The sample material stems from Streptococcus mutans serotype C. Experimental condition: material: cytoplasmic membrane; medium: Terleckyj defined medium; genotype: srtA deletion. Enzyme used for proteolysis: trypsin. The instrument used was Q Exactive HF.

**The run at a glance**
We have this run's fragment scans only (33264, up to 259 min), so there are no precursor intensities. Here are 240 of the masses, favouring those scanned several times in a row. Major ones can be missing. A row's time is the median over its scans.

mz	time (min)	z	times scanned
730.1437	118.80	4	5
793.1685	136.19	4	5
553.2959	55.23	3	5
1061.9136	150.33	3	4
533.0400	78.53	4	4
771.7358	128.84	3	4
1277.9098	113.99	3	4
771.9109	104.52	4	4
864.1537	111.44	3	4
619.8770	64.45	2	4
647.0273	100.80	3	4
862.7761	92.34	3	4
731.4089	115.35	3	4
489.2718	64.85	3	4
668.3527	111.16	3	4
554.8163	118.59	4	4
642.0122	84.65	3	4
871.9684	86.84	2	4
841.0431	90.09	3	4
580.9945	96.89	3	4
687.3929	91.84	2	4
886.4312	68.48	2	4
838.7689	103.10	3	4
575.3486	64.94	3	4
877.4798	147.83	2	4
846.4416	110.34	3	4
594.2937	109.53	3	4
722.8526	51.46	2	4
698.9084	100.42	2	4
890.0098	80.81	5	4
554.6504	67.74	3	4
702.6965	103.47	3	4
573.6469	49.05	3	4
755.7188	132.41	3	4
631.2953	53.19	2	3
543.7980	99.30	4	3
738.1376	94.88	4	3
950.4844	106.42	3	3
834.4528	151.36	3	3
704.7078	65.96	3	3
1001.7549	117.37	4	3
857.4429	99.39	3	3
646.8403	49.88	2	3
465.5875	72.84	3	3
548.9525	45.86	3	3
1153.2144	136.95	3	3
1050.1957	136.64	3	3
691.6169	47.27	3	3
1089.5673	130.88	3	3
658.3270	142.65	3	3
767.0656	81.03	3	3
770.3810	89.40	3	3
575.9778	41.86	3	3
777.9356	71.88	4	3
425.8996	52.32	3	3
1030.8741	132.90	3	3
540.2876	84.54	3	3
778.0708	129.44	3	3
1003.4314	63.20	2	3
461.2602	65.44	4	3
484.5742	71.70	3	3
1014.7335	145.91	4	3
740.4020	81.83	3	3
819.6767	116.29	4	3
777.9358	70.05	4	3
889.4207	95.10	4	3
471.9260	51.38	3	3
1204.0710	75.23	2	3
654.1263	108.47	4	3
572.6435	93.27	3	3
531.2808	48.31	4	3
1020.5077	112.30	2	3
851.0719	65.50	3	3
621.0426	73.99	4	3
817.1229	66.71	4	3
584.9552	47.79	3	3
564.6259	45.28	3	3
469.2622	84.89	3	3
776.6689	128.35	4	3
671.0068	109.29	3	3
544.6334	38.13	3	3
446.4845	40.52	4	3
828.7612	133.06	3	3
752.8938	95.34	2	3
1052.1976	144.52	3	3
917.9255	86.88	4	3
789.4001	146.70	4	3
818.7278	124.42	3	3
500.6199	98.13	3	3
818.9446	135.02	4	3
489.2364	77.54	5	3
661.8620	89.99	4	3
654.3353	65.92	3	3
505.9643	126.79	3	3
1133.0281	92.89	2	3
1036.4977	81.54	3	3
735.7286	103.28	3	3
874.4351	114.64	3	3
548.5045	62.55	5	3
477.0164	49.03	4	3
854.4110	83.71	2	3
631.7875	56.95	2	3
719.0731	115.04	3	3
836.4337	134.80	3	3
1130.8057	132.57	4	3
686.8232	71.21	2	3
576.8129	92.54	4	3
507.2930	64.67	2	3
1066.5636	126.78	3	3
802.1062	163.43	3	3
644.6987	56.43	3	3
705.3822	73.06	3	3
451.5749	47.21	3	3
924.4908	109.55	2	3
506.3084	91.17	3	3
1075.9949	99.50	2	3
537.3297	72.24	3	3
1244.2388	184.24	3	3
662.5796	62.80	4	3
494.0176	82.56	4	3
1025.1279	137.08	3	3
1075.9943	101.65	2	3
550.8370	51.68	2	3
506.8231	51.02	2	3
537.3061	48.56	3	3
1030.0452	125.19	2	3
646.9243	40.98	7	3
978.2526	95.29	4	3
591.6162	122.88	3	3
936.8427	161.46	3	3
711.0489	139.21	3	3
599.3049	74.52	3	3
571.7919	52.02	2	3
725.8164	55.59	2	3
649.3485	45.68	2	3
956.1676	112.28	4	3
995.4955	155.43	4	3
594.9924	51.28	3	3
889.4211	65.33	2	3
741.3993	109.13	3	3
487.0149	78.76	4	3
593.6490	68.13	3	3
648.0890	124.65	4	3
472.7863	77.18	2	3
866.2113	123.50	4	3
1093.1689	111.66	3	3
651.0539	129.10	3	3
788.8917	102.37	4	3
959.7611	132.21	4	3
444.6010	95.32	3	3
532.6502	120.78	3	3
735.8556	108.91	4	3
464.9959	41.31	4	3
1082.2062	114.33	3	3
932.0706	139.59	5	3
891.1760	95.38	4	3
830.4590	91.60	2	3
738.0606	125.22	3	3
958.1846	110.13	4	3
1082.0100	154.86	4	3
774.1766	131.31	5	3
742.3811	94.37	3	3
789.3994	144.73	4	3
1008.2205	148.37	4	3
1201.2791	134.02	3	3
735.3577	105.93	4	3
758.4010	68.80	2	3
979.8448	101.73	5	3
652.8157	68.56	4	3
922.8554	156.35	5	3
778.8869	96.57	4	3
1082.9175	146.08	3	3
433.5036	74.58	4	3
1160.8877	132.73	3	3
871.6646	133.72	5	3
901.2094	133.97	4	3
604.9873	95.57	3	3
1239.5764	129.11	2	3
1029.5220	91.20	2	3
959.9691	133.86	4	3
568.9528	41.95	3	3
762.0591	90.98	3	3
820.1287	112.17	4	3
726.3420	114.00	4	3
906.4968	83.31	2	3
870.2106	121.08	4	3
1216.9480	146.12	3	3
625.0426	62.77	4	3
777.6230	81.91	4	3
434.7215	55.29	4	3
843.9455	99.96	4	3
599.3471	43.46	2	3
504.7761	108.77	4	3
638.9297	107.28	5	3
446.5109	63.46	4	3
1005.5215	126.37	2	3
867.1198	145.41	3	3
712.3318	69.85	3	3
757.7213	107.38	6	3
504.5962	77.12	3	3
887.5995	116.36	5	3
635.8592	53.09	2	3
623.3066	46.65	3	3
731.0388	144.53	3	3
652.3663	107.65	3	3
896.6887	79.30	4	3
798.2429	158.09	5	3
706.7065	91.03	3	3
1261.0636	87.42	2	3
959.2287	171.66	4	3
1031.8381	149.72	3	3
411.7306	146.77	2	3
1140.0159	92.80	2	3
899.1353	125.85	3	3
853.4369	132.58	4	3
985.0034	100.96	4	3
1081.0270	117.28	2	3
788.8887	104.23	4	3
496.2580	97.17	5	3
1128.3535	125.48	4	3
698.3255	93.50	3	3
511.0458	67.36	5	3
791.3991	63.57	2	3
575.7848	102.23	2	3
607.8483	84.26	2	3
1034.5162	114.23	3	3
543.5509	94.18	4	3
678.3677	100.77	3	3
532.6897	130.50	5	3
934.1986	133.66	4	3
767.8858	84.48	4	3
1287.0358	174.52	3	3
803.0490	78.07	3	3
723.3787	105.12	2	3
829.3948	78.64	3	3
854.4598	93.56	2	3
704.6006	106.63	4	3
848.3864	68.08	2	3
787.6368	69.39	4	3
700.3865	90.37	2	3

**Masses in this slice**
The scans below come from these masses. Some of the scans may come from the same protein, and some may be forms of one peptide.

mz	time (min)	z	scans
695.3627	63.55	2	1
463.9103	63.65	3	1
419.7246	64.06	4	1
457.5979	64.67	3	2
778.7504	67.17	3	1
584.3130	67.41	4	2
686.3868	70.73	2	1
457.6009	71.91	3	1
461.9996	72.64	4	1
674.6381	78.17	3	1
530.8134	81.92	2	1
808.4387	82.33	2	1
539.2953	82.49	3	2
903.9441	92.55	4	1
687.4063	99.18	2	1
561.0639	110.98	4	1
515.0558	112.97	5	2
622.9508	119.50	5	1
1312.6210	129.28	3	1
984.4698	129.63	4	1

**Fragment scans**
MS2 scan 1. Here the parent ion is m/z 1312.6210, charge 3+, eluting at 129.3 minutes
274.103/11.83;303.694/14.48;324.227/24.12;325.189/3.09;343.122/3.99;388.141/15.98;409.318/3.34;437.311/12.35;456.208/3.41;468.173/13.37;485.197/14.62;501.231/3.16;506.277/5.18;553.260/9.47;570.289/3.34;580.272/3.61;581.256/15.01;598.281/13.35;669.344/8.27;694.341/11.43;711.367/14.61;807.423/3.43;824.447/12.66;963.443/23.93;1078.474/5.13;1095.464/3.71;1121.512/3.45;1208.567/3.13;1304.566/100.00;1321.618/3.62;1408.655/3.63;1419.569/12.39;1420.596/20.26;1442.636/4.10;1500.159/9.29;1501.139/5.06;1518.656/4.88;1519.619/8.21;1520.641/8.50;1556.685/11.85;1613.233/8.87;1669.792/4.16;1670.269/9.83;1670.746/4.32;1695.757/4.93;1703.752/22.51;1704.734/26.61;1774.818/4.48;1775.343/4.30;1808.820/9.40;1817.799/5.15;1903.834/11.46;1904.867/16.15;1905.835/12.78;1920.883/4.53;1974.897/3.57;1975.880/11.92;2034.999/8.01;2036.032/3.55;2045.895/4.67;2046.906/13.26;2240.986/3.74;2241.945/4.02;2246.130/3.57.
Putative peptide: SDANPILLIDENEVTAGHAASIGQ(deam)VDPEDMYYLMSR, probability 85%; else SDANPILLIDEN(deam)EVTAGHAASIGQVDPEDMYYLMSR, probability 10%
Peak annotations, assuming the first:
- 506.277: y4
- 669.344: y5
- 963.443: y7
- 1078.474: y8
- 1304.566: y10
- 1419.569: y11
- 1518.656: y12
- 1704.734: y14
- 1817.799: y15
- 1904.867: y16
- 1975.880: y17
- 2046.906: y18
- 2240.986: y20
- 1442.636: y26++
- 1500.159: y27++
- 1556.685: y28++
- 1613.233: y29++
- 1669.792: y30++
- 1774.818: y32++
- 274.103: b3
- 388.141: b4
- 485.197: b5
- 598.281: b6
- 711.367: b7
- 824.447: b8
- 468.173: b5-NH3
- 580.272: b6-H2O
- 581.256: b6-NH3
- 694.341: b7-NH3
- 807.423: b8-NH3
- 570.289: a6
- 324.227: int. PIL
- 437.311: int. PILL

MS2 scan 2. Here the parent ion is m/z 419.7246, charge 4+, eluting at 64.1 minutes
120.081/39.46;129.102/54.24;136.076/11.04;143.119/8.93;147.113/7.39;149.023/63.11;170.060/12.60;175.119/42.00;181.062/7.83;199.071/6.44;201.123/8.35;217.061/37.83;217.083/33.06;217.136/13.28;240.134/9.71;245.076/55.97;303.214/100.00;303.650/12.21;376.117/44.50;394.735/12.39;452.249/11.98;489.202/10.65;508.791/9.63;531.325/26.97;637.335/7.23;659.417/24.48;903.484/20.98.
Putative peptide: DEMIAVLDEKLDKR at M+1, probability 99%
Peak annotations:
- 175.119: y1
- 303.214: y2
- 531.325: y4
- 659.417: y5
- 394.735: y6++
- 903.484: y7
- 452.249: y7++
- 508.791: y8++
- 245.076: b2
- 376.117: b3
- 489.202: b4
- 217.083: a2

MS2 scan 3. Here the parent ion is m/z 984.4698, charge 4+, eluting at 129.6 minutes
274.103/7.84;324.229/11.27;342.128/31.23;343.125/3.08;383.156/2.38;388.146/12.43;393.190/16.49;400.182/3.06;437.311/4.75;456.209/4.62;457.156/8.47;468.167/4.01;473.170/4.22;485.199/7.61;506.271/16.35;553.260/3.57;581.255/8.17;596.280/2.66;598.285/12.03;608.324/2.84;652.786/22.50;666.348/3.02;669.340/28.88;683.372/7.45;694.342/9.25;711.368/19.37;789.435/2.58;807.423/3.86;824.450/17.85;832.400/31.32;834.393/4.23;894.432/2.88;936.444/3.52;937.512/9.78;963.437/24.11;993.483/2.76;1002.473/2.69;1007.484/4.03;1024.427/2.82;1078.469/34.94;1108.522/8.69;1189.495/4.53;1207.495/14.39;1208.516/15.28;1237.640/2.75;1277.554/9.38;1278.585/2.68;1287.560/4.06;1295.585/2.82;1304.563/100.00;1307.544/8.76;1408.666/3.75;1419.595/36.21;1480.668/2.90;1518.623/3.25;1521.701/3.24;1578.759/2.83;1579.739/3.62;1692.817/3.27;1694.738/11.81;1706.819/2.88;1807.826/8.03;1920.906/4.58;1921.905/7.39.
Compared with scan 1, the neutral mass is about 0.99 Da lighter. Recurring here: scan 1's b7, b8, y4, y5, y7, y8, y10 and y11.
Putative peptide: SDANPILLIDENEVTAGHAASIGQVDPEDMYYLMSR, probability 90%
Peak annotations:
- 393.190: y3
- 506.271: y4
- 669.340: y5
- 832.400: y6
- 963.437: y7
- 1078.469: y8
- 1304.563: y10
- 652.786: y10++
- 1419.595: y11
- 274.103: b3
- 388.146: b4
- 485.199: b5
- 598.285: b6
- 711.368: b7
- 824.450: b8
- 1189.495: y9-H2O
- 468.167: b5-NH3
- 581.255: b6-NH3
- 694.342: b7-NH3
- 807.423: b8-NH3
- 683.372: a7
- 324.229: int. PIL
- 342.128: int. DPE
- 400.182: int. GQVD
- 437.311: int. PILL
- 457.156: int. DPED
- 473.170: int. PEDM

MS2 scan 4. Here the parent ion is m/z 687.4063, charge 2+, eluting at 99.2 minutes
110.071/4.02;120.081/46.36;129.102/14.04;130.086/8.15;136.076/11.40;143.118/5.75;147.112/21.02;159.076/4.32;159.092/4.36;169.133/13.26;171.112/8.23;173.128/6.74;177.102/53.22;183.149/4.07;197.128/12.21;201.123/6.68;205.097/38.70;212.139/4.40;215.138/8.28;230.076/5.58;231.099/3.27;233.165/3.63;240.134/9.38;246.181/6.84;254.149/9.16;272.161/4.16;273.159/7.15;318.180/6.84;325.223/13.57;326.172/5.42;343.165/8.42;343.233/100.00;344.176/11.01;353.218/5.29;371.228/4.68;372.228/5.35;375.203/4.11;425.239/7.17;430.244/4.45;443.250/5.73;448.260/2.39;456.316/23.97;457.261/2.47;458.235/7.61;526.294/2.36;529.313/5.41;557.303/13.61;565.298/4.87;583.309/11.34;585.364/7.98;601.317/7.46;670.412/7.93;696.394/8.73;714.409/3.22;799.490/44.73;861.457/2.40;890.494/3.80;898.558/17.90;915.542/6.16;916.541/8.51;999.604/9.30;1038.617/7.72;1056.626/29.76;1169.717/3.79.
Putative peptide: GFLGTVITEIPVK, probability 99%
Peak annotations:
- 147.112: y1
- 246.181: y2
- 343.233: y3
- 456.316: y4
- 585.364: y5
- 799.490: y7
- 898.558: y8
- 999.604: y9
- 1056.626: y10
- 1169.717: y11
- 205.097: b2
- 318.180: b3
- 375.203: b4
- 129.102: y1-H2O
- 130.086: y1-NH3
- 325.223: y3-H2O
- 1038.617: y10-H2O
- 458.235: b5-H2O
- 557.303: b6-H2O
- 177.102: a2
- 143.118: int. LG-CO
- 159.076: int. GT
- 169.133: int. PV-CO
- 171.112: int. LG
- 173.128: int. TV-CO
- 197.128: int. PV
- 201.123: int. TV
- 215.138: int. IT
- 231.099: int. TE
- 254.149: int. LGT-H2O
- 272.161: int. LGT
- 371.228: int. LGTV
- 443.250: int. VITE
- 457.261: int. ITEI
- 120.081: F immonium

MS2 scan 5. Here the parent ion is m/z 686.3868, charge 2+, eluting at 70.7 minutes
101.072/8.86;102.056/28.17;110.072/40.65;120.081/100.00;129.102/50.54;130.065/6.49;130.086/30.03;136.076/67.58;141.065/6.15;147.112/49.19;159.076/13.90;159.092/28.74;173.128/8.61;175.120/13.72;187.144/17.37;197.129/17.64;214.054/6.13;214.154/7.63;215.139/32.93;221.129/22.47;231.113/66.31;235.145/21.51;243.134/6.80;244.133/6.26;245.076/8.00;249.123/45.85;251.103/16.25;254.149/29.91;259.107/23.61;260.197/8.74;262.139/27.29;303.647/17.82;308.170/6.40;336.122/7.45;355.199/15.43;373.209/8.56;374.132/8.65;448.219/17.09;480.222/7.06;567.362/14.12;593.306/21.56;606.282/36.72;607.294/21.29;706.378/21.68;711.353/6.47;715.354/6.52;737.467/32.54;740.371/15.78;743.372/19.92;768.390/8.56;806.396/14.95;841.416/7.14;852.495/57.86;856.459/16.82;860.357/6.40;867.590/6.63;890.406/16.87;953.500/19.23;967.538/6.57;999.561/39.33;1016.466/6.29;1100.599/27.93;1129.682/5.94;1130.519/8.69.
Putative peptide: GTLTFN(deam)GIGHIIK, probability 99%
Peak annotations:
- 147.112: y1
- 260.197: y2
- 567.362: y5
- 737.467: y7
- 852.495: y8
- 999.561: y9
- 159.076: b2
- 373.209: b4
- 129.102: y1-H2O
- 130.086: y1-NH3
- 141.065: b2-H2O
- 254.149: b3-H2O
- 355.199: b4-H2O
- 308.170: int. IGH
- 110.072: H immonium
- 120.081: F immonium

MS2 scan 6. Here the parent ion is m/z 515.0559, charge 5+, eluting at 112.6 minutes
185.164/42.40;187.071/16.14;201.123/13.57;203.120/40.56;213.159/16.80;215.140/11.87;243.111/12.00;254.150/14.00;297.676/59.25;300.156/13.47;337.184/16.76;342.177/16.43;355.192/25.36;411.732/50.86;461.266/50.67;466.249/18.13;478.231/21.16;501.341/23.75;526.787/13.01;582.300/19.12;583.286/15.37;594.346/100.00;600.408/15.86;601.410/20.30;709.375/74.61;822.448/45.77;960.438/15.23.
Putative peptide: unassigned

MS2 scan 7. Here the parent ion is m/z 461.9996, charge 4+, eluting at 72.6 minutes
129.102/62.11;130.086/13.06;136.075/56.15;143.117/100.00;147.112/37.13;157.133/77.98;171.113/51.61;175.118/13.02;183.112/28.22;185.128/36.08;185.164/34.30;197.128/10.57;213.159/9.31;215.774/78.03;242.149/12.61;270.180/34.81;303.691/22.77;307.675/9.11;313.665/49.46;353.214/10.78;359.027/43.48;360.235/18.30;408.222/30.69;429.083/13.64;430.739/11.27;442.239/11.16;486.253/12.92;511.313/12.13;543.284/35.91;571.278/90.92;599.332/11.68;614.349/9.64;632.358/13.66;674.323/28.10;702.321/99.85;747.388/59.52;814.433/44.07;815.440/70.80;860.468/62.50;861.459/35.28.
Putative peptide: AVRDEMIAVLDEKLDK, probability 99%
Peak annotations:
- 147.112: y1
- 632.358: y5
- 747.388: y6
- 860.468: y7
- 430.739: y7++
- 171.113: b2
- 442.239: b4
- 571.278: b5
- 702.321: b6
- 129.102: y1-H2O
- 130.086: y1-NH3
- 614.349: y5-H2O
- 307.675: y5-H2O++
- 143.117: a2
- 543.284: a5
- 674.323: a6
- 486.253: int. LDEK

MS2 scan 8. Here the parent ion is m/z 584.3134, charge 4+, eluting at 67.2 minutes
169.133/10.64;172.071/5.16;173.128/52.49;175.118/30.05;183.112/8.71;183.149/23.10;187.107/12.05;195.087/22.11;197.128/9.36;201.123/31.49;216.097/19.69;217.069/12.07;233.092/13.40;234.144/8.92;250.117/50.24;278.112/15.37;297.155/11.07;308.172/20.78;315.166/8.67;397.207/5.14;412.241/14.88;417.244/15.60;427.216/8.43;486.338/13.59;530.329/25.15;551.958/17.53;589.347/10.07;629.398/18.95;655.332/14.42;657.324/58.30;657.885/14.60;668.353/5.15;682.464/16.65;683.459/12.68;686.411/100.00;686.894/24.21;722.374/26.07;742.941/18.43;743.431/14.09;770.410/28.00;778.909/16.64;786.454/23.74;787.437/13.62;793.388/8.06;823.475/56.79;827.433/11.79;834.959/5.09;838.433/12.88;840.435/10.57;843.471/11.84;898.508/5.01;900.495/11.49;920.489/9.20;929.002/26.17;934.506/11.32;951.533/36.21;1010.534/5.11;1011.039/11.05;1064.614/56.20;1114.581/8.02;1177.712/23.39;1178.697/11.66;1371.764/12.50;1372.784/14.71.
Putative peptide: VTNYGNNSIGHILQHGVILER, probability 99%
Peak annotations:
- 175.118: y1
- 417.244: y3
- 530.329: y4
- 629.398: y5
- 686.411: y6
- 823.475: y7
- 412.241: y7++
- 951.533: y8
- 1064.614: y9
- 1177.712: y10
- 589.347: y10++
- 657.885: y11++
- 1371.764: y12
- 742.941: y13++
- 786.454: y14++
- 843.471: y15++
- 900.495: y16++
- 929.002: y17++
- 1010.534: y18++
- 201.123: b2
- 315.166: b3
- 934.506: y8-NH3
- 834.959: y15-NH3++
- 920.489: y17-NH3++
- 183.112: b2-H2O
- 297.155: b3-H2O
- 173.128: a2
- 172.071: int. GN
- 195.087: int. GH
- 216.097: int. TN
- 250.117: int. NY-CO
- 278.112: int. NY
- 308.172: int. IGH
- 1011.039: y18++ isotope
Probably mixed in: VPLSEIDTKLPYYSK [z=3] - b2 197.128, y2 234.144, y3 397.207, y5 657.324, y6 770.410, y9 1114.581

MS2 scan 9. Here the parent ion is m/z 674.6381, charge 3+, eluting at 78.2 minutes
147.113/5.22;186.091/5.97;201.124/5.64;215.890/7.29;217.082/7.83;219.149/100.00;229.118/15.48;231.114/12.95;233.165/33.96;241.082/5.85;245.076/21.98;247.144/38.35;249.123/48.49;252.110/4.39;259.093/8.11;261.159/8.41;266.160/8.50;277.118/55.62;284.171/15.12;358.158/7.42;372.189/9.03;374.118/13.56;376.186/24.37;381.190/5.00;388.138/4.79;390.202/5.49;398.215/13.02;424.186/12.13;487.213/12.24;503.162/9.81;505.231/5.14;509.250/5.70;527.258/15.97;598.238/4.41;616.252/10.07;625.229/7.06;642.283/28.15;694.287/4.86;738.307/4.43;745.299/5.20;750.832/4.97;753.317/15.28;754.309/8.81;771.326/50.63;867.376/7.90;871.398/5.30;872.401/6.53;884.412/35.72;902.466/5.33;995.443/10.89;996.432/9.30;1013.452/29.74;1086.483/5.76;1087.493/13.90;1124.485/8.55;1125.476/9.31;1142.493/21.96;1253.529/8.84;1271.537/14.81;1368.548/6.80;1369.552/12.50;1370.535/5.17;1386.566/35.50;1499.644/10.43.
Putative peptide: VFEFLDEEEIEDENHK, probability 99%
Peak annotations:
- 147.113: y1
- 284.171: y2
- 398.215: y3
- 527.258: y4
- 642.283: y5
- 771.326: y6
- 884.412: y7
- 1013.452: y8
- 1142.493: y9
- 1271.537: y10
- 1386.566: y11
- 1499.644: y12
- 247.144: b2
- 376.186: b3
- 266.160: y2-H2O
- 381.190: y3-NH3
- 509.250: y4-H2O
- 753.317: y6-H2O
- 867.376: y7-NH3
- 995.443: y8-H2O
- 996.432: y8-NH3
- 1124.485: y9-H2O
- 1125.476: y9-NH3
- 1253.529: y10-H2O
- 1368.548: y11-H2O
- 219.149: a2
- 201.124: int. LD-CO
- 217.082: int. DE-CO
- 229.118: int. LD
- 233.165: int. FL-CO
- 241.082: int. EE-H2O
- 245.076: int. DE
- 249.123: int. FE-CO
- 252.110: int. NH
- 259.093: int. EE
- 261.159: int. FL
- 277.118: int. FE
- 358.158: int. LDE
- 372.189: int. EFL-H2O
- 374.118: int. DEE
- 388.138: int. EEE
- 390.202: int. EFL
- 424.186: int. FEF
- 503.162: int. DEEE
- 505.231: int. EFLD

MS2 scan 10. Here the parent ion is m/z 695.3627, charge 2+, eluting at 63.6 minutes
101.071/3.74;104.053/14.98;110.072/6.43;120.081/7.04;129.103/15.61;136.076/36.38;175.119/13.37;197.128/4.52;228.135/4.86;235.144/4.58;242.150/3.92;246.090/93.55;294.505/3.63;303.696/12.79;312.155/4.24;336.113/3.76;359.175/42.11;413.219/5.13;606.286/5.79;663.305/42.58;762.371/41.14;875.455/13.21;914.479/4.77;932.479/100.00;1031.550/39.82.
Putative peptide: MNLVGIVGTNSER, probability 99%
Peak annotations:
- 175.119: y1
- 606.286: y5
- 663.305: y6
- 762.371: y7
- 875.455: y8
- 932.479: y9
- 1031.550: y10
- 246.090: b2
- 359.175: b3
- 228.135: int. NL
- 104.053: M immonium

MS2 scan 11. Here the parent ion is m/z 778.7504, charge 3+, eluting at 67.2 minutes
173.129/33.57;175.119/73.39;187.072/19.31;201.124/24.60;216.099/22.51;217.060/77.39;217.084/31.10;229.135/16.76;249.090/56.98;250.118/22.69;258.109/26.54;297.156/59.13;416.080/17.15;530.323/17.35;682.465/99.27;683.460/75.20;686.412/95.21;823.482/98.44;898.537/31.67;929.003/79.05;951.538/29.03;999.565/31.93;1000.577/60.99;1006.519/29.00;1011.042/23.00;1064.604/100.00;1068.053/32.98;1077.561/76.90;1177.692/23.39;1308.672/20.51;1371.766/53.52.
Same neutral mass as scan 8, in a different charge state and at about the same time. Recurring here: scan 8's y4, y6, y7, y8, y9, y10, y12 and y17++.
Putative peptide: VTNYGNNSIGHILQHGVILER, probability 99%
Peak annotations:
- 175.119: y1
- 530.323: y4
- 686.412: y6
- 823.482: y7
- 951.538: y8
- 1064.604: y9
- 1177.692: y10
- 1371.766: y12
- 929.003: y17++
- 201.124: b2
- 297.156: b3-H2O
- 173.129: a2

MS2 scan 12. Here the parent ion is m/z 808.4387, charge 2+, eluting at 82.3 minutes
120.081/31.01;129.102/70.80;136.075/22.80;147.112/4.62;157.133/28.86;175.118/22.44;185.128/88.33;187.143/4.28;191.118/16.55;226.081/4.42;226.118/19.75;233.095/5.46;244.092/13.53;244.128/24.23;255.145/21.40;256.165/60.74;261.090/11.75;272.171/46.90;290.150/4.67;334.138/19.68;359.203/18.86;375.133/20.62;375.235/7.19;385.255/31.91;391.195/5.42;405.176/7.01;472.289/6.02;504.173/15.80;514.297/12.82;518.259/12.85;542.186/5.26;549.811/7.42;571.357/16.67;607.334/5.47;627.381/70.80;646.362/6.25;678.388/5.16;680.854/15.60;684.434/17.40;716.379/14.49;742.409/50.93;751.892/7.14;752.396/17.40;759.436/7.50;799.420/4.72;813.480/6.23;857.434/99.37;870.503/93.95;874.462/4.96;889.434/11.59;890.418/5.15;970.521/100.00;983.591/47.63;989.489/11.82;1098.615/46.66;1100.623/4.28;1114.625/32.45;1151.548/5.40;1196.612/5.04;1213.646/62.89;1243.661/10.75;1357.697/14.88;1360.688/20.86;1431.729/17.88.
Putative peptide: LAAFDKIDDLELPR, probability 99%
Peak annotations:
- 175.118: y1
- 272.171: y2
- 385.255: y3
- 514.297: y4
- 627.381: y5
- 742.409: y6
- 857.434: y7
- 970.521: y8
- 1098.615: y9
- 549.811: y9++
- 1213.646: y10
- 1360.688: y11
- 680.854: y11++
- 1431.729: y12
- 716.379: y12++
- 751.892: y13++
- 185.128: b2
- 256.165: b3
- 518.259: b5
- 646.362: b6
- 759.436: b7
- 874.462: b8
- 989.489: b9
- 255.145: y2-NH3
- 1196.612: y10-NH3
- 157.133: a2
- 799.420: parent-H2O++
- 244.128: int. DK
- 290.150: int. AAF
- 334.138: int. AFD
- 391.195: int. FDK
- 405.176: int. AAFD
- 120.081: F immonium

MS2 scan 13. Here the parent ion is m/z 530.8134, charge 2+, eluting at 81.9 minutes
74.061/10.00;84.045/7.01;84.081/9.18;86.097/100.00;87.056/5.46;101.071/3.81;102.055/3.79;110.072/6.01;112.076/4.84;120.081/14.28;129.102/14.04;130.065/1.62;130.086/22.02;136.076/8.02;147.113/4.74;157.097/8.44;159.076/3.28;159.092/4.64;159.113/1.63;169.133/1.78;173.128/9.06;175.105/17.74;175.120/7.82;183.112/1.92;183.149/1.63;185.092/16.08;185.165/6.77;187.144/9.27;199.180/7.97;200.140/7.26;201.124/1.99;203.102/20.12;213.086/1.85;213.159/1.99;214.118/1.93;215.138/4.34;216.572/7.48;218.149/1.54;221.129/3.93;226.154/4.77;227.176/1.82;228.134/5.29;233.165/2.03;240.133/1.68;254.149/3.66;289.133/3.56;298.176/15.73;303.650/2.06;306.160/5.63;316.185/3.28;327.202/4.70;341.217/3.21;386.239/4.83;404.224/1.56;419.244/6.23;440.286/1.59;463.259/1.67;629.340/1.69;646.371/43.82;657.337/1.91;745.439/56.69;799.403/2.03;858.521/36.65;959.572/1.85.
Putative peptide: TTIVNLLMR, probability 99%
Peak annotations:
- 175.120: y1
- 306.160: y2
- 419.244: y3
- 646.371: y5
- 745.439: y6
- 858.521: y7
- 959.572: y8
- 203.102: b2
- 316.185: b3
- 289.133: y2-NH3
- 629.340: y5-NH3
- 185.092: b2-H2O
- 298.176: b3-H2O
- 74.061: a1
- 175.105: a2
- 185.165: int. IV-CO
- 187.144: int. TI-CO
- 199.180: int. LL-CO
- 200.140: int. NL-CO
- 213.159: int. IV
- 214.118: int. VN
- 215.138: int. TI
- 227.176: int. LL
- 228.134: int. NL
- 327.202: int. IVN
- 341.217: int. NLL
- 440.286: int. IVNL
- 86.097: L/I immonium
- 87.056: N immonium

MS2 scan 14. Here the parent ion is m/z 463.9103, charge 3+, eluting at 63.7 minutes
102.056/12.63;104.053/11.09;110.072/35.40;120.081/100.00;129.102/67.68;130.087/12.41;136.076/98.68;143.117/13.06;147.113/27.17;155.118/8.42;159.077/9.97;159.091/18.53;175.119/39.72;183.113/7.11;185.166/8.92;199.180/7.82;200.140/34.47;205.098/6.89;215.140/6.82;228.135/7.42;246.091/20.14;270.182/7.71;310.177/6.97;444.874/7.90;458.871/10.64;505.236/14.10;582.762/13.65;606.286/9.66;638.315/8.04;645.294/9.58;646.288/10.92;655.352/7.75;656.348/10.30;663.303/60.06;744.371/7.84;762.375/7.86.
The same neutral mass as scan 10, at another charge and at about the same time. Shared peaks include scan 10's b2, y1, y5, y6 and y7.
Putative peptide: MNLVGIVGTNSER, probability 99%
Peak annotations:
- 175.119: y1
- 505.236: y4
- 606.286: y5
- 663.303: y6
- 762.375: y7
- 246.091: b2
- 645.294: y6-H2O
- 744.371: y7-H2O
- 270.182: int. LVG
- 102.056: E immonium
- 104.053: M immonium

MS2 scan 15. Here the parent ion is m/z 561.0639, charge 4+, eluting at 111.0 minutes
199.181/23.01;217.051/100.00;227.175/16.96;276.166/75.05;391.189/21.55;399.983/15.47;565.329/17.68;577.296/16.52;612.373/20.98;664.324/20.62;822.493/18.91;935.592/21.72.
Putative peptide: ALLKDAPLLILDEATSSVDTR, probability 85%
Peak annotations:
- 276.166: y2
- 391.189: y3
- 577.296: y5
- 664.324: y6
- 612.373: b6
- 822.493: b8
- 935.592: b9
- 199.181: int. LL-CO
- 227.175: int. LL

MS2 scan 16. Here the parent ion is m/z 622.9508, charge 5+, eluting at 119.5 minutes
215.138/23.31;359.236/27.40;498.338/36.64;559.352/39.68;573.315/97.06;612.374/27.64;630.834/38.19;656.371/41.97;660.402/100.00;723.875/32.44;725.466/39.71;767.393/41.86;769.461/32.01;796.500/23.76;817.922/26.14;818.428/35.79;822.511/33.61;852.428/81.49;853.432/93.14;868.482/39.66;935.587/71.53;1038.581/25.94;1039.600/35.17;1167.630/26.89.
Compared with scan 15, this peptide measures about 869.49 Da heavier. Shared peaks include that scan's b6, b8 and b9.
Putative peptide: ALLKDAPLLILDEATSSVDTRTEELIQR, probability 90%
Peak annotations:
- 573.315: y9++
- 630.834: y10++
- 723.875: y12++
- 767.393: y13++
- 817.922: y14++
- 853.432: y15++
- 612.374: b6
- 822.511: b8
- 935.587: b9
- 818.428: b23+++

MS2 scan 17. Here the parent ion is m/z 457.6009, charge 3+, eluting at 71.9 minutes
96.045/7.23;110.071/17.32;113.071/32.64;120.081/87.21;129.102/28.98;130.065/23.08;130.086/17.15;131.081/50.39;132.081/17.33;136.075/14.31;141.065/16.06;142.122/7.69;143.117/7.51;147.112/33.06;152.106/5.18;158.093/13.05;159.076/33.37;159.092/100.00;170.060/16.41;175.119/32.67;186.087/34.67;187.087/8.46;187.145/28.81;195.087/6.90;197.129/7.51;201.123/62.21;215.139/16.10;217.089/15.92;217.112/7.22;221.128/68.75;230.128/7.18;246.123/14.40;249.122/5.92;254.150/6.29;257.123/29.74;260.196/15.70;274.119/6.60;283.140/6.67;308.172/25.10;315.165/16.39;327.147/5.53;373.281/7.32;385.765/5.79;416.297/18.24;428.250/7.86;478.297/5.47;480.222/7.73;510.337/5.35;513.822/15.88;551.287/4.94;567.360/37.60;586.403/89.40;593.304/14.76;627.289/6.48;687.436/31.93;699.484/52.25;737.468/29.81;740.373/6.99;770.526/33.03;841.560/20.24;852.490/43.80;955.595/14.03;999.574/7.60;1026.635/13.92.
Relative to scan 5, this peptide measures about 0.98 Da lighter. The peaks in common include that scan's b2, y1, y2, y5 and y7.
Putative peptide: GTLTFNGIGHIIK, probability 90%
Peak annotations:
- 147.112: y1
- 260.196: y2
- 373.281: y3
- 187.145: y3++
- 510.337: y4
- 567.360: y5
- 737.468: y7
- 159.076: b2
- 129.102: y1-H2O
- 130.086: y1-NH3
- 141.065: b2-H2O
- 254.150: b3-H2O
- 131.081: a2
- 308.172: int. IGH
- 110.071: H immonium
- 120.081: F immonium

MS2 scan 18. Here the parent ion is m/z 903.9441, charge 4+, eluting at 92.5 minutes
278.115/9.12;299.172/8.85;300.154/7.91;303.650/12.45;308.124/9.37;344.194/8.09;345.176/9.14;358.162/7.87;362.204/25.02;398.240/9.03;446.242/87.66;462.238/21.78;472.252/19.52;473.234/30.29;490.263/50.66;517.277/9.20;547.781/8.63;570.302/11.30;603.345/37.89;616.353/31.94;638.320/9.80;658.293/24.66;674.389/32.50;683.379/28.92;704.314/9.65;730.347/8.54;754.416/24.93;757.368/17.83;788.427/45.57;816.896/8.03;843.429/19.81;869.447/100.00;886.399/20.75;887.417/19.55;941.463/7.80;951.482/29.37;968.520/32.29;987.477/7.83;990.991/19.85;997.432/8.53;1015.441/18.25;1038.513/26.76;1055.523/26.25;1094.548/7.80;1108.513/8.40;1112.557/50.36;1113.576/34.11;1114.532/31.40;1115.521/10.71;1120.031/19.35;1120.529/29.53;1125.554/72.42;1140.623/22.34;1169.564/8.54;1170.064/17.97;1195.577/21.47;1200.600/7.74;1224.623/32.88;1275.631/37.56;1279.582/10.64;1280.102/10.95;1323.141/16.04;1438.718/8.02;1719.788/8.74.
Putative peptide: KQQANLADVSGYVEEVYSGHNVVSSYNAIQQSK, probability 99%
Peak annotations:
- 362.204: y3
- 490.263: y4
- 603.345: y5
- 674.389: y6
- 788.427: y7
- 951.482: y8
- 1038.513: y9
- 1125.554: y10
- 1224.623: y11
- 941.463: y17++
- 990.991: y18++
- 1055.523: y19++
- 1120.031: y20++
- 1169.564: y21++
- 1323.141: y24++
- 570.302: b5
- 683.379: b6
- 754.416: b7
- 869.447: b8
- 968.520: b9
- 1112.557: b11
- 1275.631: b12
- 638.320: b12++
- 816.896: b15++
- 344.194: y3-H2O
- 345.176: y3-NH3
- 472.252: y4-H2O
- 473.234: y4-NH3
- 1108.513: y10-NH3
- 1094.548: b11-H2O
- 547.781: b11-H2O++
- 278.115: int. YN
- 299.172: int. ANL
- 300.154: int. LAD
- 308.124: int. SGY
- 358.162: int. VEE
- 462.238: int. YNAI
- 1120.529: y20++ isotope
- 1170.064: y21++ isotope

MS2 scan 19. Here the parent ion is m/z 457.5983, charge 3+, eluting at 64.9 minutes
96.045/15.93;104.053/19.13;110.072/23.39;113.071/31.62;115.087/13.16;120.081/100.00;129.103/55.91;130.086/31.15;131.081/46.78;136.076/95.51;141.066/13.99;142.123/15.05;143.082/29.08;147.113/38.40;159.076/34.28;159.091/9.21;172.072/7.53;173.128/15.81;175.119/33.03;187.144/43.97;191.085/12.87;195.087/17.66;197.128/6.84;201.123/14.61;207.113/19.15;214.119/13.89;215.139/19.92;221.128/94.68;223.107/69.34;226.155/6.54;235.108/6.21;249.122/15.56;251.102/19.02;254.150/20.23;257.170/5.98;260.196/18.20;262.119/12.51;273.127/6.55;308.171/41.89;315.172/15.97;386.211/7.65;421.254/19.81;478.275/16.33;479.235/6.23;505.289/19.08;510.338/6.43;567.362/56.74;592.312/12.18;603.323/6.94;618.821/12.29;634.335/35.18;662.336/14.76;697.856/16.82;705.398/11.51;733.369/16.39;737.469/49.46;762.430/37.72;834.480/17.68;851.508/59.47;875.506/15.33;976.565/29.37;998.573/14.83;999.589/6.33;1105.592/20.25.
Same precursor as scan 17, but 7 min earlier. The peaks in common include that scan's b2, y1, y2, y3++, y4, y5 and y7.
Putative peptide: GTLTFNGIGHIIK, probability 99%
Peak annotations:
- 147.113: y1
- 260.196: y2
- 187.144: y3++
- 510.338: y4
- 567.362: y5
- 737.469: y7
- 851.508: y8
- 998.573: y9
- 159.076: b2
- 129.103: y1-H2O
- 130.086: y1-NH3
- 834.480: y8-NH3
- 141.066: b2-H2O
- 254.150: b3-H2O
- 131.081: a2
- 308.171: int. IGH
- 421.254: int. IGHI
- 110.072: H immonium
- 120.081: F immonium

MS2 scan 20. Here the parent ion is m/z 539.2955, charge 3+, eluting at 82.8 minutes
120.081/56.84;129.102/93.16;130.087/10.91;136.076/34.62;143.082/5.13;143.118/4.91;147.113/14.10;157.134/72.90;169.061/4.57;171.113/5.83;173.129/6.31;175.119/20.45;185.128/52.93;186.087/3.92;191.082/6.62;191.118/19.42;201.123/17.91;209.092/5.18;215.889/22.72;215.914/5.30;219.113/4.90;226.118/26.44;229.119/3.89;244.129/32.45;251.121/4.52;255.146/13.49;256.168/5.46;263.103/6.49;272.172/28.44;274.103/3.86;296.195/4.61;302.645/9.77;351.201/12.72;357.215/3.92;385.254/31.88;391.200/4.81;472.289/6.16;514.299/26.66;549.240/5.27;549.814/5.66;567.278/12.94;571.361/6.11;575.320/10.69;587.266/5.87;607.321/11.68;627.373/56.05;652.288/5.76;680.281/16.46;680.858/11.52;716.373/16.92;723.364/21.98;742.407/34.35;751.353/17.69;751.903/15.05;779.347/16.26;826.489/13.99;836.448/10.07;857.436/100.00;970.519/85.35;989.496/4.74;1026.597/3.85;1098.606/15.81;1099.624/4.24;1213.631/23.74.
The same neutral mass as scan 12, at another charge and at about the same time. The peaks in common include that scan's y7, y8, y9, y9++, y10, y11++, y12++ and y13++.
Putative peptide: LAAFDKIDDLELPR, probability 99%
Peak annotations:
- 175.119: y1
- 272.172: y2
- 385.254: y3
- 514.299: y4
- 627.373: y5
- 742.407: y6
- 857.436: y7
- 970.519: y8
- 1098.606: y9
- 549.814: y9++
- 1213.631: y10
- 607.321: y10++
- 680.858: y11++
- 716.373: y12++
- 751.903: y13++
- 185.128: b2
- 256.168: b3
- 989.496: b9
- 255.146: y2-NH3
- 157.134: a2
- 143.082: int. AA
- 191.118: int. AF-CO
- 201.123: int. ID-CO
- 219.113: int. AF
- 229.119: int. ID
- 244.129: int. DK
- 263.103: int. FD
- 357.215: int. DKI
- 391.200: int. FDK
- 120.081: F immonium

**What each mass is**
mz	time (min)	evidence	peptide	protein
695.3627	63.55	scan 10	MNLVGIVGTNSER	NADPH-dependent FMN reductase-like domain-containing protein (Q8DW89)
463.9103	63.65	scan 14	MNLVGIVGTNSER	NADPH-dependent FMN reductase-like domain-containing protein (Q8DW89)
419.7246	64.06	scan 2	DEMIAVLDEKLDKR at M+1	ABC transporter, membrane protein (Q8DW31)
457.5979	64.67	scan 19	GTLTFNGIGHIIK	ABC transporter, membrane protein (Q8DW31)
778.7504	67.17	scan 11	VTNYGNNSIGHILQHGVILER	ABC transporter, membrane protein (Q8DW31)
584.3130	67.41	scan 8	VTNYGNNSIGHILQHGVILER	ABC transporter, membrane protein (Q8DW31)
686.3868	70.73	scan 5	GTLTFN(deam)GIGHIIK	ABC transporter, membrane protein (Q8DW31)
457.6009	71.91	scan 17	GTLTFNGIGHIIK	ABC transporter, membrane protein (Q8DW31)
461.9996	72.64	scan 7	AVRDEMIAVLDEKLDK	ABC transporter, membrane protein (Q8DW31)
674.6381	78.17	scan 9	VFEFLDEEEIEDENHK	ABC transporter ATP-binding protein (A0AAX1K4F0)
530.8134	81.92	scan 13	TTIVNLLMR	ABC transporter ATP-binding protein (A0AAX1K4F0)
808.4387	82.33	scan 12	LAAFDKIDDLELPR	ABC transporter, membrane protein (Q8DW31)
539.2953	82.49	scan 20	LAAFDKIDDLELPR	ABC transporter, membrane protein (Q8DW31)
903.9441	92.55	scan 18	KQQANLADVSGYVEEVYSGHNVVSSYNAIQQSK	ABC transporter ATP-binding protein (A0AAX1K4F0)
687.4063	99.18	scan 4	GFLGTVITEIPVK	ABC transporter, membrane protein (Q8DW31)
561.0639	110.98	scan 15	ALLKDAPLLILDEATSSVDTR	ABC transporter ATP-binding protein (A0AAX1K4F0)
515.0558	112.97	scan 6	not assigned	-
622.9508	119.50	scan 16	ALLKDAPLLILDEATSSVDTRTEELIQR	ABC transporter ATP-binding protein (A0AAX1K4F0)
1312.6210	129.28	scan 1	SDANPILLIDENEVTAGHAASIGQ(deam)VDPEDMYYLMSR (site uncertain)	ABC transporter, membrane protein (Q8DW31)
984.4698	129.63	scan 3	SDANPILLIDENEVTAGHAASIGQVDPEDMYYLMSR	ABC transporter, membrane protein (Q8DW31)

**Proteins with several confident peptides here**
- Scans 1, 2, 3, 4, 5, 7, 8, 11, 12, 17, 19 and 20: 7 peptides of ABC transporter, membrane protein (SMU_248, Q8DW31). These scans cover residues 24-37, 287-320, 342-377 and 391-420 of its 420 residues.
- Scans 9, 13, 15, 16 and 18: 5 peptides of ABC transporter ATP-binding protein (IGS65_003580, A0AAX1K4F0). These scans cover residues 195-227, 318-333, 384-392 and 493-520 of its 584 residues.